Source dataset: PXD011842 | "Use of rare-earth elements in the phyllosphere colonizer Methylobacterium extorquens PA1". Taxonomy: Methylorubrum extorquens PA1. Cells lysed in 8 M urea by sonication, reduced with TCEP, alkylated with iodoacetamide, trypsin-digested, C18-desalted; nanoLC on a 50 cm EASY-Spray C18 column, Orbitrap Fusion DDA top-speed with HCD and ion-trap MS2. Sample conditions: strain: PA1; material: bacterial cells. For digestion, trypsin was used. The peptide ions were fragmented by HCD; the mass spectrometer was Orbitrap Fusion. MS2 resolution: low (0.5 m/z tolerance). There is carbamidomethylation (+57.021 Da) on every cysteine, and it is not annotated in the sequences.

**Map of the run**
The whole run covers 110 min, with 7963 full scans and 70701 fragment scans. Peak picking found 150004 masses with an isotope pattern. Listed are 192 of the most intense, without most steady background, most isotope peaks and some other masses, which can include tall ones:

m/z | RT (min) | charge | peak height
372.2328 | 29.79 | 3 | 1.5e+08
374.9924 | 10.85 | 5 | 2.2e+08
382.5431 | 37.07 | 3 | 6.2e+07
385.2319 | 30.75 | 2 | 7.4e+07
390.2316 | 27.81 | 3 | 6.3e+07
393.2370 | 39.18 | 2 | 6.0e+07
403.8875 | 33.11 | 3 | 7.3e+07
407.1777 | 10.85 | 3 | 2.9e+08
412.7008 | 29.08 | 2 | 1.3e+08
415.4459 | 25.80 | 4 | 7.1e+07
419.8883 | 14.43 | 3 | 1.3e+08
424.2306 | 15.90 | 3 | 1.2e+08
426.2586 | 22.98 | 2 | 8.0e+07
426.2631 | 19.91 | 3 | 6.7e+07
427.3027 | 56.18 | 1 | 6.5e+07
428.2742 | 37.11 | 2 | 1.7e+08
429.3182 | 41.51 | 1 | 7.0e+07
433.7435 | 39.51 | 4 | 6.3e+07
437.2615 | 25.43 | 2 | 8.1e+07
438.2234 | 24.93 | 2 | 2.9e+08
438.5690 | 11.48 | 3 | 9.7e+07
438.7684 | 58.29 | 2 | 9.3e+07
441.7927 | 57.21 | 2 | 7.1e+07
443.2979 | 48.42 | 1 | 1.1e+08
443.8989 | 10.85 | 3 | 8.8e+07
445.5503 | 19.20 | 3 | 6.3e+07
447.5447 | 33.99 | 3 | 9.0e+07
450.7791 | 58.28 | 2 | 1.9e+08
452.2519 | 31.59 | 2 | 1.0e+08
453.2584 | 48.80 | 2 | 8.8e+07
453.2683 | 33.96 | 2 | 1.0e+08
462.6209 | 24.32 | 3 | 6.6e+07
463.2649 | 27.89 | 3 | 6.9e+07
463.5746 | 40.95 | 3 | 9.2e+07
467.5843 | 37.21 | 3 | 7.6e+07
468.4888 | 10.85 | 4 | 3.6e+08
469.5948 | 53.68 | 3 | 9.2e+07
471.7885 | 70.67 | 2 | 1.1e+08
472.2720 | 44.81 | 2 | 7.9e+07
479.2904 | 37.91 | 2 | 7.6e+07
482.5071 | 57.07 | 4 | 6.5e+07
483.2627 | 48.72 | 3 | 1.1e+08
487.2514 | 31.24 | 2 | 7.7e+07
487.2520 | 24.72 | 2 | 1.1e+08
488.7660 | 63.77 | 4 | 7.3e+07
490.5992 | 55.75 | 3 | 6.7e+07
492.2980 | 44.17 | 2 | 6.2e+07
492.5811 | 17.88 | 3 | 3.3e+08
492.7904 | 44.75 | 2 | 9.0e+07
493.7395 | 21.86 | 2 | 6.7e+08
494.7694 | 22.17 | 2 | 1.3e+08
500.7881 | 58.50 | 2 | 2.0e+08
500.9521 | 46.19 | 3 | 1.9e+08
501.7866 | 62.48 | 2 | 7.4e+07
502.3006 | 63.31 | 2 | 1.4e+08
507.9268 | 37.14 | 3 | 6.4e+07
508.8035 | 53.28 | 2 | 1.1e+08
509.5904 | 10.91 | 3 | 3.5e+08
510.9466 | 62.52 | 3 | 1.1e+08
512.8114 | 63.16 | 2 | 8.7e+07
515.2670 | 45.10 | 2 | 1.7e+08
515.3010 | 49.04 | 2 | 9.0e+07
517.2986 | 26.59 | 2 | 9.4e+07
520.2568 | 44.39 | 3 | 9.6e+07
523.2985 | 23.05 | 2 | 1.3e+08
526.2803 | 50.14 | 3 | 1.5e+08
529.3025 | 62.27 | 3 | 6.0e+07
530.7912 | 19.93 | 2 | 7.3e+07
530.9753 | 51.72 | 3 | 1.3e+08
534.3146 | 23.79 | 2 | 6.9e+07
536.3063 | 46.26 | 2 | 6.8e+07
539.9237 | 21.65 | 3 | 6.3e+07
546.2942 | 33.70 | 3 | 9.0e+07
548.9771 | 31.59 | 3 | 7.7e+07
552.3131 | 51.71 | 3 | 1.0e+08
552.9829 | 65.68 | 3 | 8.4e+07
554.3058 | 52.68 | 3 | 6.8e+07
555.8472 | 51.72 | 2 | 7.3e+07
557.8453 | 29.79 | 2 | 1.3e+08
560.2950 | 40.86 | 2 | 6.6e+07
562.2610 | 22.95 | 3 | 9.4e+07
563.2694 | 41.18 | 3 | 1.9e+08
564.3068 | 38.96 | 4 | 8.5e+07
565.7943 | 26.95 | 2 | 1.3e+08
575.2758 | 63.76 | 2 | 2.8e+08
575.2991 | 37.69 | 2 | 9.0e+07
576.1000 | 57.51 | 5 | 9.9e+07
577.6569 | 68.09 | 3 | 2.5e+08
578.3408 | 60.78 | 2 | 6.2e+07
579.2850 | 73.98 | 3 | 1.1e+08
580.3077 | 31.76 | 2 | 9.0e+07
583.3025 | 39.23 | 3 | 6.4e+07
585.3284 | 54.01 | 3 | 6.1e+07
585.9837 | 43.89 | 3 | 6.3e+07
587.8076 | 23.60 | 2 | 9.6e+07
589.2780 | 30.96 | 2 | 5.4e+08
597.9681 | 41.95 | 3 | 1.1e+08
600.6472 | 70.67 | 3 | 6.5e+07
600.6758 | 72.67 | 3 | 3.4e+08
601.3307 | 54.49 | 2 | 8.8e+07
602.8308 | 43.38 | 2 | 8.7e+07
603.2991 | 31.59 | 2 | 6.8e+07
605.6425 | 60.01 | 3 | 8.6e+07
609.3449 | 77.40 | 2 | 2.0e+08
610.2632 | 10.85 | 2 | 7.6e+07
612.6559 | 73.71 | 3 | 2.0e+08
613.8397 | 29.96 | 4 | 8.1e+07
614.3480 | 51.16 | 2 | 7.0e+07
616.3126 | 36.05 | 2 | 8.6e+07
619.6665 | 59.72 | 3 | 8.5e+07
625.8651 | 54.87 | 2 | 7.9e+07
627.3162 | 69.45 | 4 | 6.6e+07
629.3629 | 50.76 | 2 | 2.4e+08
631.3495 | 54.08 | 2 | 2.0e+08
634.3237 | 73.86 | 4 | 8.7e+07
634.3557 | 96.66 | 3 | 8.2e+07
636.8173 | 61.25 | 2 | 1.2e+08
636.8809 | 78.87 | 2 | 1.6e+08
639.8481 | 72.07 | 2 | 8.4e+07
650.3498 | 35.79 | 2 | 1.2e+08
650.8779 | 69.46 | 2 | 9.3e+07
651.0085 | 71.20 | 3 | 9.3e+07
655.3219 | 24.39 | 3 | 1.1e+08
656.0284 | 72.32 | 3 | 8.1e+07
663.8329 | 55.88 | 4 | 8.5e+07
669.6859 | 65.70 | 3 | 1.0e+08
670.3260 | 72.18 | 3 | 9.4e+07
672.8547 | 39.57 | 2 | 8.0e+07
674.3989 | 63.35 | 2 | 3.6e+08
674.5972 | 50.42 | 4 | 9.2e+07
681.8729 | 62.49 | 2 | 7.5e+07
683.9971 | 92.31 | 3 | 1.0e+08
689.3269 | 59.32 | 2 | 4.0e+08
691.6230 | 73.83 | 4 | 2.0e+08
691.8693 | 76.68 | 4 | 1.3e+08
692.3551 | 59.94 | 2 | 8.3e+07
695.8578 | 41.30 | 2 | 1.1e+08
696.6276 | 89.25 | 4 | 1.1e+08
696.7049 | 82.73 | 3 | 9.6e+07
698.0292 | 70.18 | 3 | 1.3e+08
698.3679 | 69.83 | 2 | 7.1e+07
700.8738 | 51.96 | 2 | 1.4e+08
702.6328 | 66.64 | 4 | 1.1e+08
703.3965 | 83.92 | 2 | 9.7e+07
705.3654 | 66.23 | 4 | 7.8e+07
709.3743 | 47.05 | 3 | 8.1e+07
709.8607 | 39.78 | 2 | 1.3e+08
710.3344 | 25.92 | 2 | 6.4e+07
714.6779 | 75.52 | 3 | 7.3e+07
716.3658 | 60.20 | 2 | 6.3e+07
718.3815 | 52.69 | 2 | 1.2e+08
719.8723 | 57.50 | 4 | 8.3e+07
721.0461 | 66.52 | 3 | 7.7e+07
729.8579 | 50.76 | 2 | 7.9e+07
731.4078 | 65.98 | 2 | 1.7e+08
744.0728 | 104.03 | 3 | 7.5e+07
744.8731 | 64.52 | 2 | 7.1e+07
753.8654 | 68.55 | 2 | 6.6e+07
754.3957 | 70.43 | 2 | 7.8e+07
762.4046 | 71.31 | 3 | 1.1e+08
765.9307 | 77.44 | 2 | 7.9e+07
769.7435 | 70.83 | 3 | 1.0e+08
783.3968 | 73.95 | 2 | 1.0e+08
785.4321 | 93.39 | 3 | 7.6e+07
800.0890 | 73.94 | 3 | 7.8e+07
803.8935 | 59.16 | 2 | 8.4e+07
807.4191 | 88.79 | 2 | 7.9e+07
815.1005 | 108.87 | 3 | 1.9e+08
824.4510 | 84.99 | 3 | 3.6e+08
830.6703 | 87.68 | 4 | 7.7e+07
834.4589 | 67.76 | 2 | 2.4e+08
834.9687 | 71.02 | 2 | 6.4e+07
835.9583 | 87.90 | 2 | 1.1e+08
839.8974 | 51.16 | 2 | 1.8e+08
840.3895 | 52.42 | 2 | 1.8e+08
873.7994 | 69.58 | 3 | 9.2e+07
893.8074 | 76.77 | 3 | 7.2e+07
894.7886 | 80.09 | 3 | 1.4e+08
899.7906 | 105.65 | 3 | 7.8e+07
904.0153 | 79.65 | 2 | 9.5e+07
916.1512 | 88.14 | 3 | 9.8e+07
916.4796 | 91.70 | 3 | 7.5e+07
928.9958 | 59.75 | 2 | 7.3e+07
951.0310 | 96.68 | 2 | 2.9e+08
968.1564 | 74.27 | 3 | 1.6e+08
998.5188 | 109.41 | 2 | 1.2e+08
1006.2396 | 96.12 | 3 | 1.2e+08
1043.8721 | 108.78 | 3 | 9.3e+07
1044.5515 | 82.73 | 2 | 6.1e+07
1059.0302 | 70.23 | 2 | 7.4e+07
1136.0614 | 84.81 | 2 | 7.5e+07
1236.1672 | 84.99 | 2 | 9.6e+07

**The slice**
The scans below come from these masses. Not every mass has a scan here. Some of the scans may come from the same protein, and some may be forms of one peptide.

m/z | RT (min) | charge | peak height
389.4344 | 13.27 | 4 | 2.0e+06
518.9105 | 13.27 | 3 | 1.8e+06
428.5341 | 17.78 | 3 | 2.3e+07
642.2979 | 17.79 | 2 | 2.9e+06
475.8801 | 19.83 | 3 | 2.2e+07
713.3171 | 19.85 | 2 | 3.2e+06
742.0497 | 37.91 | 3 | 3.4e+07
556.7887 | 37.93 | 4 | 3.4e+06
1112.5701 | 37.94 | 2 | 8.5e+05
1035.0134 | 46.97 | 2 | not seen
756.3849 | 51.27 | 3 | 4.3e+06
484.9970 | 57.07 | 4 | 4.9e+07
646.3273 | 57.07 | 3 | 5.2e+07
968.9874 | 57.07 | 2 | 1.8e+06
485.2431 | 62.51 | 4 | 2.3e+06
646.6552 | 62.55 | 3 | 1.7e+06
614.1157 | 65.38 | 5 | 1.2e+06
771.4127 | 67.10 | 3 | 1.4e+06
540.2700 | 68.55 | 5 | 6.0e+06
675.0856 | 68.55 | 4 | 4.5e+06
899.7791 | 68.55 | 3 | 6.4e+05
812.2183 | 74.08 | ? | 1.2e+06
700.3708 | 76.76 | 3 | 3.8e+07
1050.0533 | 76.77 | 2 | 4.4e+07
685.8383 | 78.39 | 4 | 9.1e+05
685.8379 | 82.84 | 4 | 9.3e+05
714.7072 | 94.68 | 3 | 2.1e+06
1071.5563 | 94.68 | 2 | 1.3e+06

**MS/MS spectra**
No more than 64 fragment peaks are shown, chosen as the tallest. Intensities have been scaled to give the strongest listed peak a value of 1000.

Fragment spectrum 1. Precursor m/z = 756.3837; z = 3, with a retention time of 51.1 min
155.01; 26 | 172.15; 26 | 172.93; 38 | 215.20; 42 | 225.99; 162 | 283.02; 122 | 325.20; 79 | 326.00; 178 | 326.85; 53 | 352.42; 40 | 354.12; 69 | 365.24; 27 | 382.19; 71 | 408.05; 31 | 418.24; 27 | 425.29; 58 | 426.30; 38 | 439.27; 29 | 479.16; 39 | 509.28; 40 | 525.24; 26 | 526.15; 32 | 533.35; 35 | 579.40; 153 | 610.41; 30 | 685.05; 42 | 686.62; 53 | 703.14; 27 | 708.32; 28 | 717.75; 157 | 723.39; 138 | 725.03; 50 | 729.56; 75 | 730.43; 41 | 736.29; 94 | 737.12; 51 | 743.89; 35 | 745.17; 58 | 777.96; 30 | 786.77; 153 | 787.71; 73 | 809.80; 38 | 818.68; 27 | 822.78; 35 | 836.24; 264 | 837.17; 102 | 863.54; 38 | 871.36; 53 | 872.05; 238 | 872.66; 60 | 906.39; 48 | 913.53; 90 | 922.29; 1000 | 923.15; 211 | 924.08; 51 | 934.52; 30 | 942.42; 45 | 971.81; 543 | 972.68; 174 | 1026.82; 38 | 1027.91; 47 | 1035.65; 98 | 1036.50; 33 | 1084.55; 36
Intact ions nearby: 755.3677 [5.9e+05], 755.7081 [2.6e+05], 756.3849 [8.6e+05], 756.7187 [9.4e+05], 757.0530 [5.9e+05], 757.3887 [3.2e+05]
First choice: (carb)-GPQVTAVNSVDTSTAEAAPPRR (0.30)
From: Putative transcriptional regulator, cold shock protein (TK0001_2794, A0A1P8QSU0, Methylorubrum extorquens), if the peptide is right
Annotation: b3 at 326.00 | b4 at 425.29 | b5-NH3 at 509.28 | y4 at 525.24 | b5 at 526.15 | y21^3 at 723.39 | y14^2 at 729.56 | b15^2 at 736.29 | y15^2 at 786.77 | y16^2 or b17^2 at 836.24 | y18^2 at 922.29 | y19^2 at 971.81 | y20^2 at 1035.65

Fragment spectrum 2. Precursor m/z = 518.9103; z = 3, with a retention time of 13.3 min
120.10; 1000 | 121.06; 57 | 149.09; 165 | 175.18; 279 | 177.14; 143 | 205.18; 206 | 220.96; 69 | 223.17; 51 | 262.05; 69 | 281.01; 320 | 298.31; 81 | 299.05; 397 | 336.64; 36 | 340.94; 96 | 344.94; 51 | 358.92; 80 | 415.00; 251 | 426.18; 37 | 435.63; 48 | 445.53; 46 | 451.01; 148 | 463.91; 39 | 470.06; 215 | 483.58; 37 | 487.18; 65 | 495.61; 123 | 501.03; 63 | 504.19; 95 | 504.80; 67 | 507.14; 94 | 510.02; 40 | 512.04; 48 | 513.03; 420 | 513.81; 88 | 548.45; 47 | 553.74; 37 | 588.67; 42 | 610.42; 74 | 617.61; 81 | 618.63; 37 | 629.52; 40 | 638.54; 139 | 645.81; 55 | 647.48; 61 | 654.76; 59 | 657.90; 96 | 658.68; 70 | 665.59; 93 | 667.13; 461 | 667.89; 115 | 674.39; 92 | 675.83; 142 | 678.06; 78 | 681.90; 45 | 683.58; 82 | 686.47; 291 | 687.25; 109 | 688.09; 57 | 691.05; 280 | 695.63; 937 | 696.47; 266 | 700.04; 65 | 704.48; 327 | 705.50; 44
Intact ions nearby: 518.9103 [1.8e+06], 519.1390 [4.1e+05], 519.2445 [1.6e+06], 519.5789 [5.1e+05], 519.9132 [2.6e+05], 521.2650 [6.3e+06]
First choice: FGGGGGDRFGGGSRDR (0.99)
From: Putative transcriptional regulator, cold shock protein (TK0001_2794, A0A1P8QSU0, Methylorubrum extorquens)
Annotation: imm. F at 120.10 | y1 at 175.18 | a2 at 177.14 | b2 at 205.18 | b12^2 at 512.04 | parent-H2O^3 at 513.03 | b7 at 548.45 | y13-H2O^2 at 638.54 | y14-H2O^2 at 667.13 | y14^2 at 675.83 | y7-H2O or b8-H2O at 686.47 | b15^2 at 691.05 | y15-H2O^2 at 695.63

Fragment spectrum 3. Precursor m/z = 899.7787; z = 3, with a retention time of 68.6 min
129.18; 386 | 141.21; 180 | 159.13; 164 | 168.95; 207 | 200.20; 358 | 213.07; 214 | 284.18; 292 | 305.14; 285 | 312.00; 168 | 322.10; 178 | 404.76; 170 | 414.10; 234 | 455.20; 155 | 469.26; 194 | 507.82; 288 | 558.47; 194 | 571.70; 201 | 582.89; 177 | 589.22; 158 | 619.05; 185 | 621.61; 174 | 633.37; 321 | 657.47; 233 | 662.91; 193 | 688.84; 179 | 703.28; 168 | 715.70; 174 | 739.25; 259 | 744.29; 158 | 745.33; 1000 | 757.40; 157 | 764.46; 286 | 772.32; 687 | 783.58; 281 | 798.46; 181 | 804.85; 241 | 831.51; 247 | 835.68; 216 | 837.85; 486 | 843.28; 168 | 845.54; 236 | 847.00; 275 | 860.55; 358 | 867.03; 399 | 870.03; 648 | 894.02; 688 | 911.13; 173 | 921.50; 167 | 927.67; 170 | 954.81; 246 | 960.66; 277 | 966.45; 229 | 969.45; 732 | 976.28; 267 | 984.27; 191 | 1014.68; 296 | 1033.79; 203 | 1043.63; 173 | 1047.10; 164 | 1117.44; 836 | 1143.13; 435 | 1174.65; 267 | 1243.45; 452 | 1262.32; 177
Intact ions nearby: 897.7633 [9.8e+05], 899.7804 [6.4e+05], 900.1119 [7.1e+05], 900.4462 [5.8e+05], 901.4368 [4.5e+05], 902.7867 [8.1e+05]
First choice: WYDPAKGFGFVSVNDGGKDVFVHR (0.99)
From: Putative transcriptional regulator, cold shock protein (TK0001_2794, A0A1P8QSU0, Methylorubrum extorquens)
Annotation: imm. W at 159.13 | y2 at 312.00 | a2 at 322.10 | y9^2 at 507.82 | y4 at 558.47 | b5 at 633.37 | y5 at 657.47 | y13^2 at 715.70 | b6-NH3 at 744.29 | y21^3 at 745.33 | y6 at 772.32 | y22^3 at 783.58 | y23^3 at 837.85 | y16^2 at 867.03 | parent-H2O^3 at 894.02 | y18^2 at 969.45 | y9 at 1014.68 | y21^2 at 1117.44 | y22^2 at 1174.65 | y11 at 1243.45 | b23^2 at 1262.32

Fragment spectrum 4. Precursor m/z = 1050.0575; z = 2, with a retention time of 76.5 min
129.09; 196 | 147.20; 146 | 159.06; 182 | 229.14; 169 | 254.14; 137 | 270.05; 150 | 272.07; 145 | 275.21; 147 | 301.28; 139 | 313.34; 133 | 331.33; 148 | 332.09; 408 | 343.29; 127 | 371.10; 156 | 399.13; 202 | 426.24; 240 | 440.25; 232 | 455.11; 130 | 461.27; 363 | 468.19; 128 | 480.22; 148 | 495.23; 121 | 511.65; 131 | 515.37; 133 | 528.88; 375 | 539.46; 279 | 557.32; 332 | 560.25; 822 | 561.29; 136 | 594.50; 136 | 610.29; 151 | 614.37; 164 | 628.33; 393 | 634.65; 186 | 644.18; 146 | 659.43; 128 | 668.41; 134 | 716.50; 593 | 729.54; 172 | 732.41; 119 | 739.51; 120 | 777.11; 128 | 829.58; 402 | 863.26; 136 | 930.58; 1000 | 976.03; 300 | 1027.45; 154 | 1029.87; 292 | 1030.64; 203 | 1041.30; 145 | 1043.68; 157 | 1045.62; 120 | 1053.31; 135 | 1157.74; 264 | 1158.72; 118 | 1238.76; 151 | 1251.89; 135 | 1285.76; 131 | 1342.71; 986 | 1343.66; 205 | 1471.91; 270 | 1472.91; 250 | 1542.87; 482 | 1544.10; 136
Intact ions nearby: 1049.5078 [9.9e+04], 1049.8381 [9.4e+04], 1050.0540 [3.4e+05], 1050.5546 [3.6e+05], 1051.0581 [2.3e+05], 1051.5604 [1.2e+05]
First choice: AGLDSLAEGQQVTLGVVEGQK (0.99)
From: Putative transcriptional regulator, cold shock protein (TK0001_2794, A0A1P8QSU0, Methylorubrum extorquens)
Annotation: b2 at 129.09 | y1 at 147.20 | y2 at 275.21 | y3 at 332.09 | b5-H2O at 426.24 | y4 at 461.27 | y10^2 at 515.37 | b6-H2O at 539.46 | b6 at 557.32 | y5 at 560.25 | y5 M+1 at 561.29 | b7-H2O at 610.29 | b7 at 628.33 | y6 at 659.43 | y7 at 716.50 | a8 at 729.54 | b8-H2O at 739.51 | y8 at 829.58 | y9 at 930.58 | y10 at 1029.87 | parent-H2O^2 at 1041.30 | y11 at 1157.74 | y11 M+1 at 1158.72 | y12 at 1285.76 | y13 at 1342.71 | y13 M+1 at 1343.66 | y14 at 1471.91 | y14 M+1 at 1472.91 | y15 at 1542.87

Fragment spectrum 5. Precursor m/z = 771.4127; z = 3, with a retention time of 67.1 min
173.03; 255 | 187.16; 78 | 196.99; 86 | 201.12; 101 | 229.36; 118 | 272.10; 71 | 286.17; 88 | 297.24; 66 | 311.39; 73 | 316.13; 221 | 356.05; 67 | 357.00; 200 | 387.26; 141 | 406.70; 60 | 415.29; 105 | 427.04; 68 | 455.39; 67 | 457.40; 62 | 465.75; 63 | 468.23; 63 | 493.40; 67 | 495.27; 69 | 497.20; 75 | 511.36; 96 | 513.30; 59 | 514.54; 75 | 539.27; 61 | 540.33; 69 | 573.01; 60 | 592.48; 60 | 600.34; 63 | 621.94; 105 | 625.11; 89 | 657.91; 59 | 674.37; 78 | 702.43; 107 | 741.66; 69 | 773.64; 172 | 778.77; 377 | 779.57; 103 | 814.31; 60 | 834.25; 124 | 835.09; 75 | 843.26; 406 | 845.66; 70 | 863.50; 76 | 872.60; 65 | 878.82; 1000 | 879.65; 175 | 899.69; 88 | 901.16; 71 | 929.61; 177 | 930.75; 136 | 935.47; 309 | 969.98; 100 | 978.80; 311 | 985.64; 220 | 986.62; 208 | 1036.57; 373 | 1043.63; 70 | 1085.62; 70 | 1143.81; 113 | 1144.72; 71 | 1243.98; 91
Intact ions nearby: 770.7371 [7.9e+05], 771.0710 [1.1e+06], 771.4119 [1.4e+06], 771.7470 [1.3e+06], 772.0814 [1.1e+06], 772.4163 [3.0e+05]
Relative to scan 4, the neutral mass is about 213.12 Da heavier. Moved by the same mass: scan 4's y4 to 674.37 (y6 here), y5 to 773.64 (y7 here), y6 to 872.60 (y8 here), y7 to 929.61 (y9 here), y9 to 1143.81 (y11 here).
First choice: AGLDSLAEGQQVTLGVVEGQKGR (0.99)
From: Putative transcriptional regulator, cold shock protein (TK0001_2794, A0A1P8QSU0, Methylorubrum extorquens)
Annotation: y7^2 at 387.26 | y12^3 at 415.29 | y12^2 at 621.94 | y6 at 674.37 | y7 at 773.64 | y15^2 at 778.77 | b9 at 814.31 | y16-H2O^2 at 834.25 | y16^2 at 843.26 | y8 at 872.60 | y17^2 at 878.82 | y9 at 929.61 | y18^2 at 935.47 | y19-H2O^2 or y19-NH3^2 at 969.98 | y19^2 at 978.80 | y11 at 1143.81 | y11 M+1 at 1144.72

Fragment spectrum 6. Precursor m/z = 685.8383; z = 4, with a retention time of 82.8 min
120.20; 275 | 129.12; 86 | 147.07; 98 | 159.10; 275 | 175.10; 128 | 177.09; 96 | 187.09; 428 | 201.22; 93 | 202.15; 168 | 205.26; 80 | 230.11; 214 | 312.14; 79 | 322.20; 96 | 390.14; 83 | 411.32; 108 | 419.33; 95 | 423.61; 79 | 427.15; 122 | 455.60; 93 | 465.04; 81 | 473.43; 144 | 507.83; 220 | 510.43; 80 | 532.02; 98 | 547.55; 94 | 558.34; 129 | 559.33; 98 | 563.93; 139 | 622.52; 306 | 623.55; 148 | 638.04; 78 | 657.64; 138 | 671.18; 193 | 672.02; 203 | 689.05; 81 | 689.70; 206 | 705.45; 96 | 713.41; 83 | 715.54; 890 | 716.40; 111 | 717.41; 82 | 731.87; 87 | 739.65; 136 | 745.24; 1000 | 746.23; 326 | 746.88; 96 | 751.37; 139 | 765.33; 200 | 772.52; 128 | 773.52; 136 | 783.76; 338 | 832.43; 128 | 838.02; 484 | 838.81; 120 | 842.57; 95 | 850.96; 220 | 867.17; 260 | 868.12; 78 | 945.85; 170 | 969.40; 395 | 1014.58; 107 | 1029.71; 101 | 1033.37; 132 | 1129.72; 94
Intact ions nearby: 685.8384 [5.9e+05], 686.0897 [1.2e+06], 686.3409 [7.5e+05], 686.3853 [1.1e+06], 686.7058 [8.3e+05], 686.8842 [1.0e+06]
First choice: (carb)-WYDPAKGFGFVSVNDGGKDVFVHR (0.35); WYDPAK(carb)GFGFVSVNDGGKDVFVHR (0.20)
From: Putative transcriptional regulator, cold shock protein (TK0001_2794, A0A1P8QSU0, Methylorubrum extorquens), if the peptide is right
Annotation (top candidate): imm. F at 120.20 | imm. W at 159.10 | y1 at 175.10 | a1 at 202.15 | b1 at 230.11 | y2 at 312.14 | y3 at 411.32 | y14^3 at 510.43 | y4 at 558.34 | y11^2 at 622.52 | y12^2 at 672.02 | y13^2 at 715.54 | y21^3 at 745.24 | y14^2 at 765.33 | y6 at 772.52 | y22^3 at 783.76 | y23^3 at 838.02 | y16^2 at 867.17 | y18^2 at 969.40 | y9 at 1014.58 | y19^2 or b19-H2O^2 at 1033.37 | y10 at 1129.72

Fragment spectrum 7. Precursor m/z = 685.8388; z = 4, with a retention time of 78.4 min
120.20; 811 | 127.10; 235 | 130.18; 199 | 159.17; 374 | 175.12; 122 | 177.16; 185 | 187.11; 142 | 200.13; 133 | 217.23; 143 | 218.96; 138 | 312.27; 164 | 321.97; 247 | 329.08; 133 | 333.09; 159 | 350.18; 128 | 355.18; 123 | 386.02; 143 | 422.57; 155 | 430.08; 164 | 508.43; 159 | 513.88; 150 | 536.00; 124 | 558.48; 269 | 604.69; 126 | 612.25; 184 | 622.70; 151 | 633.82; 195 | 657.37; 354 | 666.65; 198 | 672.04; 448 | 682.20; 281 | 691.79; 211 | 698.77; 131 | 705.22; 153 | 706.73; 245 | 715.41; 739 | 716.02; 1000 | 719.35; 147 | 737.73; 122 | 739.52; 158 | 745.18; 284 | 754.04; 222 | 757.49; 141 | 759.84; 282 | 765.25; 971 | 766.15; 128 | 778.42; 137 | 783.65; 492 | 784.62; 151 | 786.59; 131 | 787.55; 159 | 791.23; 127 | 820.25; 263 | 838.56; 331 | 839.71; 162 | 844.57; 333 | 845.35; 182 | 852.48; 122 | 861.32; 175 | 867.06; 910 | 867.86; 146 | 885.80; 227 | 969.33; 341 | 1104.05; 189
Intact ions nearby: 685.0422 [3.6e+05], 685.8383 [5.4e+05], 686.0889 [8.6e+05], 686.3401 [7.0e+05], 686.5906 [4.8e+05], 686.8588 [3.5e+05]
Relative to scan 3, the neutral mass is about 43.01 Da heavier. The peaks in common include that scan's y2, y4, y5, y13^2, y16^2 and y18^2.
First choice: WYDPAK(carb)GFGFVSVNDGGKDVFVHR (0.55); (carb)-WYDPAKGFGFVSVNDGGKDVFVHR (0.25)
From: Putative transcriptional regulator, cold shock protein (TK0001_2794, A0A1P8QSU0, Methylorubrum extorquens)
Annotation (top candidate): imm. F at 120.20 | imm. W at 159.17 | y1 at 175.12 | y2 at 312.27 | b2 at 350.18 | y4 at 558.48 | y5 at 657.37 | y12^2 at 672.04 | y13^2 at 715.41 | y14^2 at 765.25 | y15^2 at 838.56 | b7 at 861.32 | y16^2 at 867.06 | y18^2 at 969.33

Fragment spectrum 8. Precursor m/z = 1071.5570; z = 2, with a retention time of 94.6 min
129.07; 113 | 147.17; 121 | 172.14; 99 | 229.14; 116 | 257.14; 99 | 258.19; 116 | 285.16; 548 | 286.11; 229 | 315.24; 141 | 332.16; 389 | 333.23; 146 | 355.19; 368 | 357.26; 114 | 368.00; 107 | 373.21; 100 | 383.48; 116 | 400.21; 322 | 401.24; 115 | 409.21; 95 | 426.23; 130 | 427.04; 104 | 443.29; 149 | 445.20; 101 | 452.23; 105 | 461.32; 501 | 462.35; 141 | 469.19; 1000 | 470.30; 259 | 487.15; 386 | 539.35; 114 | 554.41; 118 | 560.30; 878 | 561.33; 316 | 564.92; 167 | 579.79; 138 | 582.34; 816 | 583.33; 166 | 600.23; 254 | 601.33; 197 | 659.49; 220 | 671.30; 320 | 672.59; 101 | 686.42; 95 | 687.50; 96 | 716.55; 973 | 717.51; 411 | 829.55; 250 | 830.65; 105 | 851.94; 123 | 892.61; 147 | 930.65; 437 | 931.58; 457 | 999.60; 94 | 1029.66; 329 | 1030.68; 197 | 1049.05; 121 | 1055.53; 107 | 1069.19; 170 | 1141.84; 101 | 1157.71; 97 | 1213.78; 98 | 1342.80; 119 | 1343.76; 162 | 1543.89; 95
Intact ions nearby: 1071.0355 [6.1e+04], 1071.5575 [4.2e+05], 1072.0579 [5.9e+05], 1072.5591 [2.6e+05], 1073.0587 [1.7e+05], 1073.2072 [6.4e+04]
Compared with scan 4, this peptide measures about 43.00 Da heavier. Recurring here: that scan's y5, y6, y7, y8, y9, y10, y11 and y13. Shifted by that mass: scan 4's b2 to 172.14, b6 to 600.23, b7 to 671.30.
First choice: (carb)-AGLDSLAEGQQVTLGVVEGQK (0.90)
From: Putative transcriptional regulator, cold shock protein (TK0001_2794, A0A1P8QSU0, Methylorubrum extorquens)
Annotation: y1-H2O at 129.07 | y1 at 147.17 | b2 at 172.14 | a3 or y2-H2O at 257.14 | y2-NH3 at 258.19 | b3 at 285.16 | y3-NH3 at 315.24 | y3 at 332.16 | b4 at 400.21 | b4 M+1 at 401.24 | y4-H2O at 443.29 | y4 at 461.32 | y4 M+1 at 462.35 | b5-H2O at 469.19 | b5-H2O M+1 at 470.30 | b5 at 487.15 | y5 at 560.30 | y5 M+1 at 561.33 | b6-H2O at 582.34 | b6-H2O M+1 at 583.33 | b6 at 600.23 | y6 at 659.49 | b7 at 671.30 | y7 at 716.55 | y7 M+1 at 717.51 | y8 at 829.55 | y8 M+1 at 830.65 | y9 at 930.65 | y10 at 1029.66 | y10 M+1 at 1030.68 | y11 at 1157.71 | y13 at 1342.80

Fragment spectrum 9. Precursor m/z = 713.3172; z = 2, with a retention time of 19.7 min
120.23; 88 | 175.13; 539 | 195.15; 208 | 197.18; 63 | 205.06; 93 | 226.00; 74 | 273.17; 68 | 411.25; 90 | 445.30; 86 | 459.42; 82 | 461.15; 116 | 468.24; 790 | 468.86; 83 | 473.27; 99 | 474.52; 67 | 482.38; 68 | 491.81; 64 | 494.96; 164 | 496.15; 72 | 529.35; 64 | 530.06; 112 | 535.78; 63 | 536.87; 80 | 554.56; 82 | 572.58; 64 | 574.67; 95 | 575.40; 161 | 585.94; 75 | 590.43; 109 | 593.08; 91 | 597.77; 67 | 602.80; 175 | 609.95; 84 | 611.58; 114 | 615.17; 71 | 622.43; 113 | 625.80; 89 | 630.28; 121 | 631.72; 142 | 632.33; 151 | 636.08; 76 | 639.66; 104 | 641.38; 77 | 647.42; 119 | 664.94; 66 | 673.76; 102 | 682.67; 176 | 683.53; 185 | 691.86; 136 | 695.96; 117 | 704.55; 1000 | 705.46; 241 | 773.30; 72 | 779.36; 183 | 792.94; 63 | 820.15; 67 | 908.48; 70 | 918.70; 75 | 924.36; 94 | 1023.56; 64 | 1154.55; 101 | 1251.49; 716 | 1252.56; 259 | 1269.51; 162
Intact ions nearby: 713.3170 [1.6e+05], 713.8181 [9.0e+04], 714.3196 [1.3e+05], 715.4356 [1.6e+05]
First choice: FGGGGDRFGGGGGGDR (0.99)
From: Putative transcriptional regulator, cold shock protein (TK0001_2794, A0A1P8QSU0, Methylorubrum extorquens)
Annotation: y1 at 175.13 | b2 at 205.06 | y2-NH3 at 273.17 | y10-H2O^2 at 459.42 | y5 at 461.15 | y10^2 at 468.24 | b6-H2O at 473.27 | y12^2 at 554.56 | y7 at 575.40 | y14^2 at 611.58 | y8-NH3 at 615.17 | b7-NH3 at 630.28 | y8 at 632.33 | b7 at 647.42 | parent-H2O^2 at 704.55 | y9 at 779.36 | b10 at 908.48 | b15 at 1251.49 | b15 M+1 at 1252.56

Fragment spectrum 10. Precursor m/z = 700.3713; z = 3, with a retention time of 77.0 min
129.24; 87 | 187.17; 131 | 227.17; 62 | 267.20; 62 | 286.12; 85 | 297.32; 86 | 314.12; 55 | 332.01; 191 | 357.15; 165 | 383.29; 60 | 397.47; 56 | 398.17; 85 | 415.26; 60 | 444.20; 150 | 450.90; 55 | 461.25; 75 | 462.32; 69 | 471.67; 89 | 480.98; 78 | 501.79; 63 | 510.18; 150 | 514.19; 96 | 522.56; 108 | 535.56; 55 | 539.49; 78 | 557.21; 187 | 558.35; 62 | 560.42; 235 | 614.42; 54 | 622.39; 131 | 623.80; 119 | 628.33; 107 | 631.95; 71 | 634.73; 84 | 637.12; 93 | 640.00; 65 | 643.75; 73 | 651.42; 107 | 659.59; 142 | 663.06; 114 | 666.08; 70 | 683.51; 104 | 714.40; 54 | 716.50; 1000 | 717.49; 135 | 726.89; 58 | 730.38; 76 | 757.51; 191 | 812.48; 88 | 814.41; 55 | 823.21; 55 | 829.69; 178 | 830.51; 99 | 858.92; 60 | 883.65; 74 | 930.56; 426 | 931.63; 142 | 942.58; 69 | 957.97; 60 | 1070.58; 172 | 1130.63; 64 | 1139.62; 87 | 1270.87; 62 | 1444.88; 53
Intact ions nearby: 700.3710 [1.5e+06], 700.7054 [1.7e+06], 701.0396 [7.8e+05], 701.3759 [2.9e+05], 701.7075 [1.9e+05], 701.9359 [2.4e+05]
Same neutral mass as scan 4, in a different charge state and at about the same time. Shared peaks include scan 4's b7, y3, y4, y5, y6, y7, y8 and y9.
First choice: AGLDSLAEGQQVTLGVVEGQK (0.99)
From: Putative transcriptional regulator, cold shock protein (TK0001_2794, A0A1P8QSU0, Methylorubrum extorquens)
Annotation: b2 or y1-H2O at 129.24 | y3 at 332.01 | b4 at 357.15 | y8^2 at 415.26 | b5 at 444.20 | y4 at 461.25 | b10^2 at 471.67 | b6 at 557.21 | b6 M+1 at 558.35 | y5 at 560.42 | b7 at 628.33 | y12^2 at 643.75 | y6 at 659.59 | y13-H2O^2 at 663.06 | b14-H2O^2 at 683.51 | y7 at 716.50 | y7 M+1 at 717.49 | b8 at 757.51 | y8-NH3 at 812.48 | b9 at 814.41 | y8 at 829.69 | y8 M+1 at 830.51 | y9 at 930.56 | y9 M+1 at 931.63 | b10 at 942.58 | b11 at 1070.58 | b13 at 1270.87

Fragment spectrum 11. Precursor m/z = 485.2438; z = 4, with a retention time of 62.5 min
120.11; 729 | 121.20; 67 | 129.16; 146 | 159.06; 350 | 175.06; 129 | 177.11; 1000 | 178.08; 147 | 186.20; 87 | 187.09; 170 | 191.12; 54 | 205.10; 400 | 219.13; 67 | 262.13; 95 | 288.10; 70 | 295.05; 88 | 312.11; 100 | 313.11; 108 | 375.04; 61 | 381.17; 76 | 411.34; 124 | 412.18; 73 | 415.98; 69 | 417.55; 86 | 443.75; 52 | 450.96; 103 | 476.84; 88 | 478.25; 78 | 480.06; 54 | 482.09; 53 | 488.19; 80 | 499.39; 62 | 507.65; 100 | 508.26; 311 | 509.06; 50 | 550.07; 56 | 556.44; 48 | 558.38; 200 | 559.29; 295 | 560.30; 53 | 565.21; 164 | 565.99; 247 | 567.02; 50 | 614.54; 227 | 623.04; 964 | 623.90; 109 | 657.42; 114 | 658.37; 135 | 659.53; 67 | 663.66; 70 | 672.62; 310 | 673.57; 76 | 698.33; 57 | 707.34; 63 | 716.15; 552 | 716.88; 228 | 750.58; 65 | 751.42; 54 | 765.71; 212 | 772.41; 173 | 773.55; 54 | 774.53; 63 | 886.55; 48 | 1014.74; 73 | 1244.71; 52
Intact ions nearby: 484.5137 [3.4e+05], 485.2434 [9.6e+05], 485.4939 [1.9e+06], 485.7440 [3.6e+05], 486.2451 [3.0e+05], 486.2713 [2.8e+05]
Compared with scan 3, the neutral mass is about 759.37 Da lighter. Shared peaks include scan 3's y2, y4, y5, y6, y9^2 and y13^2.
First choice: GFGFVSVN(deam)DGGKDVFVHR (0.90)
From: Putative transcriptional regulator, cold shock protein (TK0001_2794, A0A1P8QSU0, Methylorubrum extorquens)
Annotation: imm. F at 120.11 | y1 at 175.06 | a2 at 177.11 | b2-H2O at 187.09 | b2 at 205.10 | b3 at 262.13 | y2 at 312.11 | a4 at 381.17 | y3 at 411.34 | y7^2 at 450.96 | y9^2 at 507.65 | b5 at 508.26 | y10-H2O^2 at 556.44 | y4 at 558.38 | y10^2 at 565.21 | y11^2 at 623.04 | y5 at 657.42 | y12^2 at 672.62 | y13^2 at 716.15 | y14^2 at 765.71 | y6 at 772.41 | y6 M+1 at 773.55 | y11 at 1244.71

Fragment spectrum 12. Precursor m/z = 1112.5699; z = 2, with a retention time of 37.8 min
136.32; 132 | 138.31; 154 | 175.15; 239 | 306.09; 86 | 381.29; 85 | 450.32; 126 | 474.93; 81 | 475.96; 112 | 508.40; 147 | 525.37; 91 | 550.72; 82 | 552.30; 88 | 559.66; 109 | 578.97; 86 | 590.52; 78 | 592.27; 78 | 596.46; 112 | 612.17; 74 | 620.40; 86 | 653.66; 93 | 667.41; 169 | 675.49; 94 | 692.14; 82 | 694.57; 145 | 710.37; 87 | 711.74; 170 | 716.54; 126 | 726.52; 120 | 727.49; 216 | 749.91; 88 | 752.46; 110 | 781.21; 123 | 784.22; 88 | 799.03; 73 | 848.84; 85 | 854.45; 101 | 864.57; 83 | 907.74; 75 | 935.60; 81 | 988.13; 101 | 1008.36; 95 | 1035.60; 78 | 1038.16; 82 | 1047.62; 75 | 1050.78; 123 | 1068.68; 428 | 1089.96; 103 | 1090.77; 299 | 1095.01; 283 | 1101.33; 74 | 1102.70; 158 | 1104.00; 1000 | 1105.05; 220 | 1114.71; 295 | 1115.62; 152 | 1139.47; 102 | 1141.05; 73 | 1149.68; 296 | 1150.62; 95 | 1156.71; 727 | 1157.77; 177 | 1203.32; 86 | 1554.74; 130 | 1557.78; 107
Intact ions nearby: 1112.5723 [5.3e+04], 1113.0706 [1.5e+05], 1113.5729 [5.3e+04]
First choice: GPQVTAVNSVDTSTAEAAPPRR (0.90)
From: Putative transcriptional regulator, cold shock protein (TK0001_2794, A0A1P8QSU0, Methylorubrum extorquens)
Annotation: y1 at 175.15 | y4-NH3 at 508.40 | y4 at 525.37 | y11^2 at 578.97 | y5 at 596.46 | b7 at 653.66 | y6 at 667.41 | b9 at 854.45 | b10-H2O at 935.60 | y20^2 at 1035.60 | b11 at 1068.68 | parent-H2O^2 at 1104.00 | y11 at 1156.71 | y11 M+1 at 1157.77 | y15-NH3 at 1554.74 | b16 at 1557.78

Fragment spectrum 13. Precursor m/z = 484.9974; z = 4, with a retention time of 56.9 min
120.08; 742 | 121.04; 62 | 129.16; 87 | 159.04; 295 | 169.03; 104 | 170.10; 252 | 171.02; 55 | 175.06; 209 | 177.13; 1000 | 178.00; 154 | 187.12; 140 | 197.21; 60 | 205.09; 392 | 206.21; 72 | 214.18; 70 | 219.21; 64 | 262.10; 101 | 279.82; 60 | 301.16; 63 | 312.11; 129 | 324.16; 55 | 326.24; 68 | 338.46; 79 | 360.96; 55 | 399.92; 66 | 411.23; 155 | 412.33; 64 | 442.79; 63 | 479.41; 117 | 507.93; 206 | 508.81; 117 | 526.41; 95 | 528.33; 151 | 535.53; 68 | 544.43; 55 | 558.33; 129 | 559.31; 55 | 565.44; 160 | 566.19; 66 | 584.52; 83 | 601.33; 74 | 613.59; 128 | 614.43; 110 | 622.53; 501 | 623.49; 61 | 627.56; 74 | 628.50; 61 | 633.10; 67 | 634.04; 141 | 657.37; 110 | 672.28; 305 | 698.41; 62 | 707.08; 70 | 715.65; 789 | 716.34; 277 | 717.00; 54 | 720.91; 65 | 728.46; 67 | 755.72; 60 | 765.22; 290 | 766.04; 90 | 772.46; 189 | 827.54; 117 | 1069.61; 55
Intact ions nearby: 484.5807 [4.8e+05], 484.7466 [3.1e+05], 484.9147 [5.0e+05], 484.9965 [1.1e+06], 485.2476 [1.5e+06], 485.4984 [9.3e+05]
Against scan 11, the neutral mass is about 0.99 Da lighter. The peaks in common include that scan's y3, y4, y5, y6, y9^2, y10^2, y12^2 and y14^2.
First choice: GFGFVSVNDGGKDVFVHR (0.99)
From: Putative transcriptional regulator, cold shock protein (TK0001_2794, A0A1P8QSU0, Methylorubrum extorquens)
Annotation: imm. F at 120.08 | y1 at 175.06 | a2 at 177.13 | b2-H2O at 187.12 | b2 at 205.09 | b3 at 262.10 | y4^2 at 279.82 | y2 at 312.11 | y3 at 411.23 | y8^2 at 479.41 | y9^2 at 507.93 | y4 at 558.33 | y4 M+1 at 559.31 | y10^2 at 565.44 | y11^2 at 622.53 | y5 at 657.37 | y12^2 at 672.28 | y13^2 at 715.65 | y14^2 at 765.22 | y6 at 772.46

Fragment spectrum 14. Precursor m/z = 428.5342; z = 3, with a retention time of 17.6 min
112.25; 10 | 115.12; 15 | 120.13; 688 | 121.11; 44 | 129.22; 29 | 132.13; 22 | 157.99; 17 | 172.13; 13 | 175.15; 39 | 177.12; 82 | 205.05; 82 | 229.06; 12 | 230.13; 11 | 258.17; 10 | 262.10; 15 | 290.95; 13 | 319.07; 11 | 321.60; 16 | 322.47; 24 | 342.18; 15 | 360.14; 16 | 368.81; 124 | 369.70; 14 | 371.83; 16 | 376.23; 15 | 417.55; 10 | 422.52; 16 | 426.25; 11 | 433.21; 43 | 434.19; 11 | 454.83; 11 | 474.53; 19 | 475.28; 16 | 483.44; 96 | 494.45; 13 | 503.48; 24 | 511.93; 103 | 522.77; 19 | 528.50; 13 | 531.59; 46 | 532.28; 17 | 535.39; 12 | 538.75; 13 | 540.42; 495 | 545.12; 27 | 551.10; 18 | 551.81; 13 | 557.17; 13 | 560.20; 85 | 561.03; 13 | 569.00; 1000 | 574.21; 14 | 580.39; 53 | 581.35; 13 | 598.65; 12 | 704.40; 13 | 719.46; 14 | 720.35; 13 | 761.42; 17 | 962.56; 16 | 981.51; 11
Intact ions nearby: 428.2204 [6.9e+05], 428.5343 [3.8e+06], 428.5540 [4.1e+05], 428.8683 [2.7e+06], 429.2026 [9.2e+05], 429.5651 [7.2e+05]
Compared with scan 2, the neutral mass is about 271.13 Da lighter. The peaks in common include that scan's b2 and y1. Moved by the same mass, divided by the ion's charge: scan 2's y14^2 to 540.42 (y12^2 here).
First choice: FGGGGGDRFGGGSR (0.99)
From: Putative transcriptional regulator, cold shock protein (TK0001_2794, A0A1P8QSU0, Methylorubrum extorquens)
Annotation: imm. F at 120.13 | y1 at 175.15 | a2 at 177.12 | b2 at 205.05 | y10^3 at 322.47 | y7^2 at 368.81 | y10^2 or b11^2 at 483.44 | y11^2 or b12^2 at 511.93 | y12^2 at 540.42 | y13-NH3^2 or y13-H2O^2 at 560.20 | y13^2 at 569.00 | y6 at 580.39 | y6 M+1 at 581.35

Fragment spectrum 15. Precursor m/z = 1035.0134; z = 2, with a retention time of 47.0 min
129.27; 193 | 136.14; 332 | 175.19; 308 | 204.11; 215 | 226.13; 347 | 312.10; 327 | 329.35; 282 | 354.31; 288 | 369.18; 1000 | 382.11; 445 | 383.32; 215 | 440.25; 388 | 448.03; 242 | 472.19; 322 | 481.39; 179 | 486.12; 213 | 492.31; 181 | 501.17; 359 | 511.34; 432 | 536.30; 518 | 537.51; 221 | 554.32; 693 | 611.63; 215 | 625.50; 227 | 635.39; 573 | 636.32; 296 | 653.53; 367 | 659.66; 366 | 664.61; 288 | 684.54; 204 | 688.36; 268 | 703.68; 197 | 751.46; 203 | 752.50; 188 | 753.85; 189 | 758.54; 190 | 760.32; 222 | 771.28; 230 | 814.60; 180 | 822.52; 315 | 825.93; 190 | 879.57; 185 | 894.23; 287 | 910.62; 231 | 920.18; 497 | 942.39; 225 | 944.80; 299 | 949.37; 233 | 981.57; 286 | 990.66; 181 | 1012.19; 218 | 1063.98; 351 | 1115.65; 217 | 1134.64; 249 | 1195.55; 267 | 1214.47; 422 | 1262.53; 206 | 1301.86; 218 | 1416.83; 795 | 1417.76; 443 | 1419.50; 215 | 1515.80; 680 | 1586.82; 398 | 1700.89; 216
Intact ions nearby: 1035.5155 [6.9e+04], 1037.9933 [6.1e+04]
Compared with scan 12, this peptide measures about 155.11 Da lighter. The peaks in common include that scan's b7 and y1. Shifted by that mass, divided by the ion's charge: that scan's y11^2 to 501.17 (y10^2 here).
First choice: GPQVTAVN(deam)SVDTSTAEAAPPR (0.98)
From: Putative transcriptional regulator, cold shock protein (TK0001_2794, A0A1P8QSU0, Methylorubrum extorquens)
Annotation: y1 at 175.19 | a4 at 354.31 | y3 at 369.18 | b4 at 382.11 | y4 at 440.25 | y10^2 at 501.17 | y5 at 511.34 | b6-H2O at 536.30 | b6 at 554.32 | a7 at 625.50 | b7-H2O at 635.39 | b7 at 653.53 | b8-NH3 at 751.46 | y15^2 at 758.54 | y18^2 at 894.23 | y11 at 1115.65 | y12 at 1214.47 | y13 at 1301.86 | y14 at 1416.83 | y14 M+1 at 1417.76 | y15 at 1515.80 | y16 at 1586.82 | b18 at 1700.89

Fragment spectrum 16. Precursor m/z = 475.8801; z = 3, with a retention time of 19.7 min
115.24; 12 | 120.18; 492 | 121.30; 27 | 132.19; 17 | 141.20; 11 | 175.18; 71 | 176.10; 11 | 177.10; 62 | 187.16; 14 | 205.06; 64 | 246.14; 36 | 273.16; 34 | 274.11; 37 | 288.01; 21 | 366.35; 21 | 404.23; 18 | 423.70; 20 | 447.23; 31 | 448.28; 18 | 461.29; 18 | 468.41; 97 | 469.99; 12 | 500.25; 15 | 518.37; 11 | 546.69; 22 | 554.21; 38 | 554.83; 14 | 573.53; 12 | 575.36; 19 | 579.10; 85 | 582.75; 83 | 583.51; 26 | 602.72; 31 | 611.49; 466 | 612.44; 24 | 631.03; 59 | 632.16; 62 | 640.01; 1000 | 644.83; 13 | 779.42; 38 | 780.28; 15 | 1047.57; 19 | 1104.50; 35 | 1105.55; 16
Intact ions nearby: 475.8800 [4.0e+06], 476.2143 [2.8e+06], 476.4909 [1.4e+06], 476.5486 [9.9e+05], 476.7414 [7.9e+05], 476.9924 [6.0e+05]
The same neutral mass as scan 9, at another charge and at about the same time. Recurring here: that scan's b2, y1, y8, y9, y10^2, y12^2 and y14^2.
First choice: FGGGGDRFGGGGGGDR (0.99)
From: Putative transcriptional regulator, cold shock protein (TK0001_2794, A0A1P8QSU0, Methylorubrum extorquens)
Annotation: imm. F at 120.18 | y1 at 175.18 | a2 at 177.10 | b2 at 205.06 | b6^2 at 246.14 | y2-NH3 at 273.16 | y10^2 at 468.41 | y12^2 at 554.21 | y13^2 at 582.75 | y14^2 at 611.49 | y8 at 632.16 | y15^2 at 640.01 | y9 at 779.42 | y9 M+1 at 780.28

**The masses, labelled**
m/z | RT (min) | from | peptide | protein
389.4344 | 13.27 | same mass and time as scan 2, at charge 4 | FGGGGGDRFGGGSRDR | Putative transcriptional regulator, cold shock protein (A0A1P8QSU0)
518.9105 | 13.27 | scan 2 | FGGGGGDRFGGGSRDR | Putative transcriptional regulator, cold shock protein (A0A1P8QSU0)
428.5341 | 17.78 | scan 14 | FGGGGGDRFGGGSR | Putative transcriptional regulator, cold shock protein (A0A1P8QSU0)
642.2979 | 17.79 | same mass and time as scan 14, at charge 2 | FGGGGGDRFGGGSR | Putative transcriptional regulator, cold shock protein (A0A1P8QSU0)
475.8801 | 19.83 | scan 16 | FGGGGDRFGGGGGGDR | Putative transcriptional regulator, cold shock protein (A0A1P8QSU0)
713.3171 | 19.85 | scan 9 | FGGGGDRFGGGGGGDR | Putative transcriptional regulator, cold shock protein (A0A1P8QSU0)
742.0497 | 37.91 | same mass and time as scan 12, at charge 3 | GPQVTAVNSVDTSTAEAAPPRR | Putative transcriptional regulator, cold shock protein (A0A1P8QSU0)
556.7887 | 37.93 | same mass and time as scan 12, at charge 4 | GPQVTAVNSVDTSTAEAAPPRR | Putative transcriptional regulator, cold shock protein (A0A1P8QSU0)
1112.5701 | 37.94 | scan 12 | GPQVTAVNSVDTSTAEAAPPRR | Putative transcriptional regulator, cold shock protein (A0A1P8QSU0)
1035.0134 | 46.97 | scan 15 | GPQVTAVN(deam)SVDTSTAEAAPPR | Putative transcriptional regulator, cold shock protein (A0A1P8QSU0)
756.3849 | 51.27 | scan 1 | (carb)-GPQVTAVNSVDTSTAEAAPPRR (only a guess) | Putative transcriptional regulator, cold shock protein (A0A1P8QSU0), if the peptide is right
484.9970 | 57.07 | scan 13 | GFGFVSVNDGGKDVFVHR | Putative transcriptional regulator, cold shock protein (A0A1P8QSU0)
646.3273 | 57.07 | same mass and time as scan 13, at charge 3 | GFGFVSVNDGGKDVFVHR | Putative transcriptional regulator, cold shock protein (A0A1P8QSU0)
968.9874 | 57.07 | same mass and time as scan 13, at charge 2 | GFGFVSVNDGGKDVFVHR | Putative transcriptional regulator, cold shock protein (A0A1P8QSU0)
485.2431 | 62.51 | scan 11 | GFGFVSVN(deam)DGGKDVFVHR | Putative transcriptional regulator, cold shock protein (A0A1P8QSU0)
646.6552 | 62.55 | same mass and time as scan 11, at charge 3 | GFGFVSVN(deam)DGGKDVFVHR | Putative transcriptional regulator, cold shock protein (A0A1P8QSU0)
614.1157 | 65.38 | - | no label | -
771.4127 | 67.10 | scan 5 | AGLDSLAEGQQVTLGVVEGQKGR | Putative transcriptional regulator, cold shock protein (A0A1P8QSU0)
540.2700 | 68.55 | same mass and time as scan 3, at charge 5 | WYDPAKGFGFVSVNDGGKDVFVHR | Putative transcriptional regulator, cold shock protein (A0A1P8QSU0)
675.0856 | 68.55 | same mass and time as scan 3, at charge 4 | WYDPAKGFGFVSVNDGGKDVFVHR | Putative transcriptional regulator, cold shock protein (A0A1P8QSU0)
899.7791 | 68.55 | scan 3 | WYDPAKGFGFVSVNDGGKDVFVHR | Putative transcriptional regulator, cold shock protein (A0A1P8QSU0)
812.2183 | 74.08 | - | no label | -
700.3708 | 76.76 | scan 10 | AGLDSLAEGQQVTLGVVEGQK | Putative transcriptional regulator, cold shock protein (A0A1P8QSU0)
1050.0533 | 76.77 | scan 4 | AGLDSLAEGQQVTLGVVEGQK | Putative transcriptional regulator, cold shock protein (A0A1P8QSU0)
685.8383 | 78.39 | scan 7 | WYDPAK(carb)GFGFVSVNDGGKDVFVHR (site uncertain) | Putative transcriptional regulator, cold shock protein (A0A1P8QSU0)
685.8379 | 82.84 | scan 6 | (carb)-WYDPAKGFGFVSVNDGGKDVFVHR (only a guess) | Putative transcriptional regulator, cold shock protein (A0A1P8QSU0), if the peptide is right
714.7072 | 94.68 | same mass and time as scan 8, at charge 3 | (carb)-AGLDSLAEGQQVTLGVVEGQK | Putative transcriptional regulator, cold shock protein (A0A1P8QSU0)
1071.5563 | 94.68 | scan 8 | (carb)-AGLDSLAEGQQVTLGVVEGQK | Putative transcriptional regulator, cold shock protein (A0A1P8QSU0)

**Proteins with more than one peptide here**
- Scans 2, 3, 4, 5, 7, 8, 9, 10, 11, 12, 13, 14, 15 and 16: 9 peptides of Putative transcriptional regulator, cold shock protein (TK0001_2794, A0A1P8QSU0, Methylorubrum extorquens). These scans cover residues 134-155, 160-191, 219-242 and 248-270 of its 279 residues. Scans 1 and 6 may belong here too.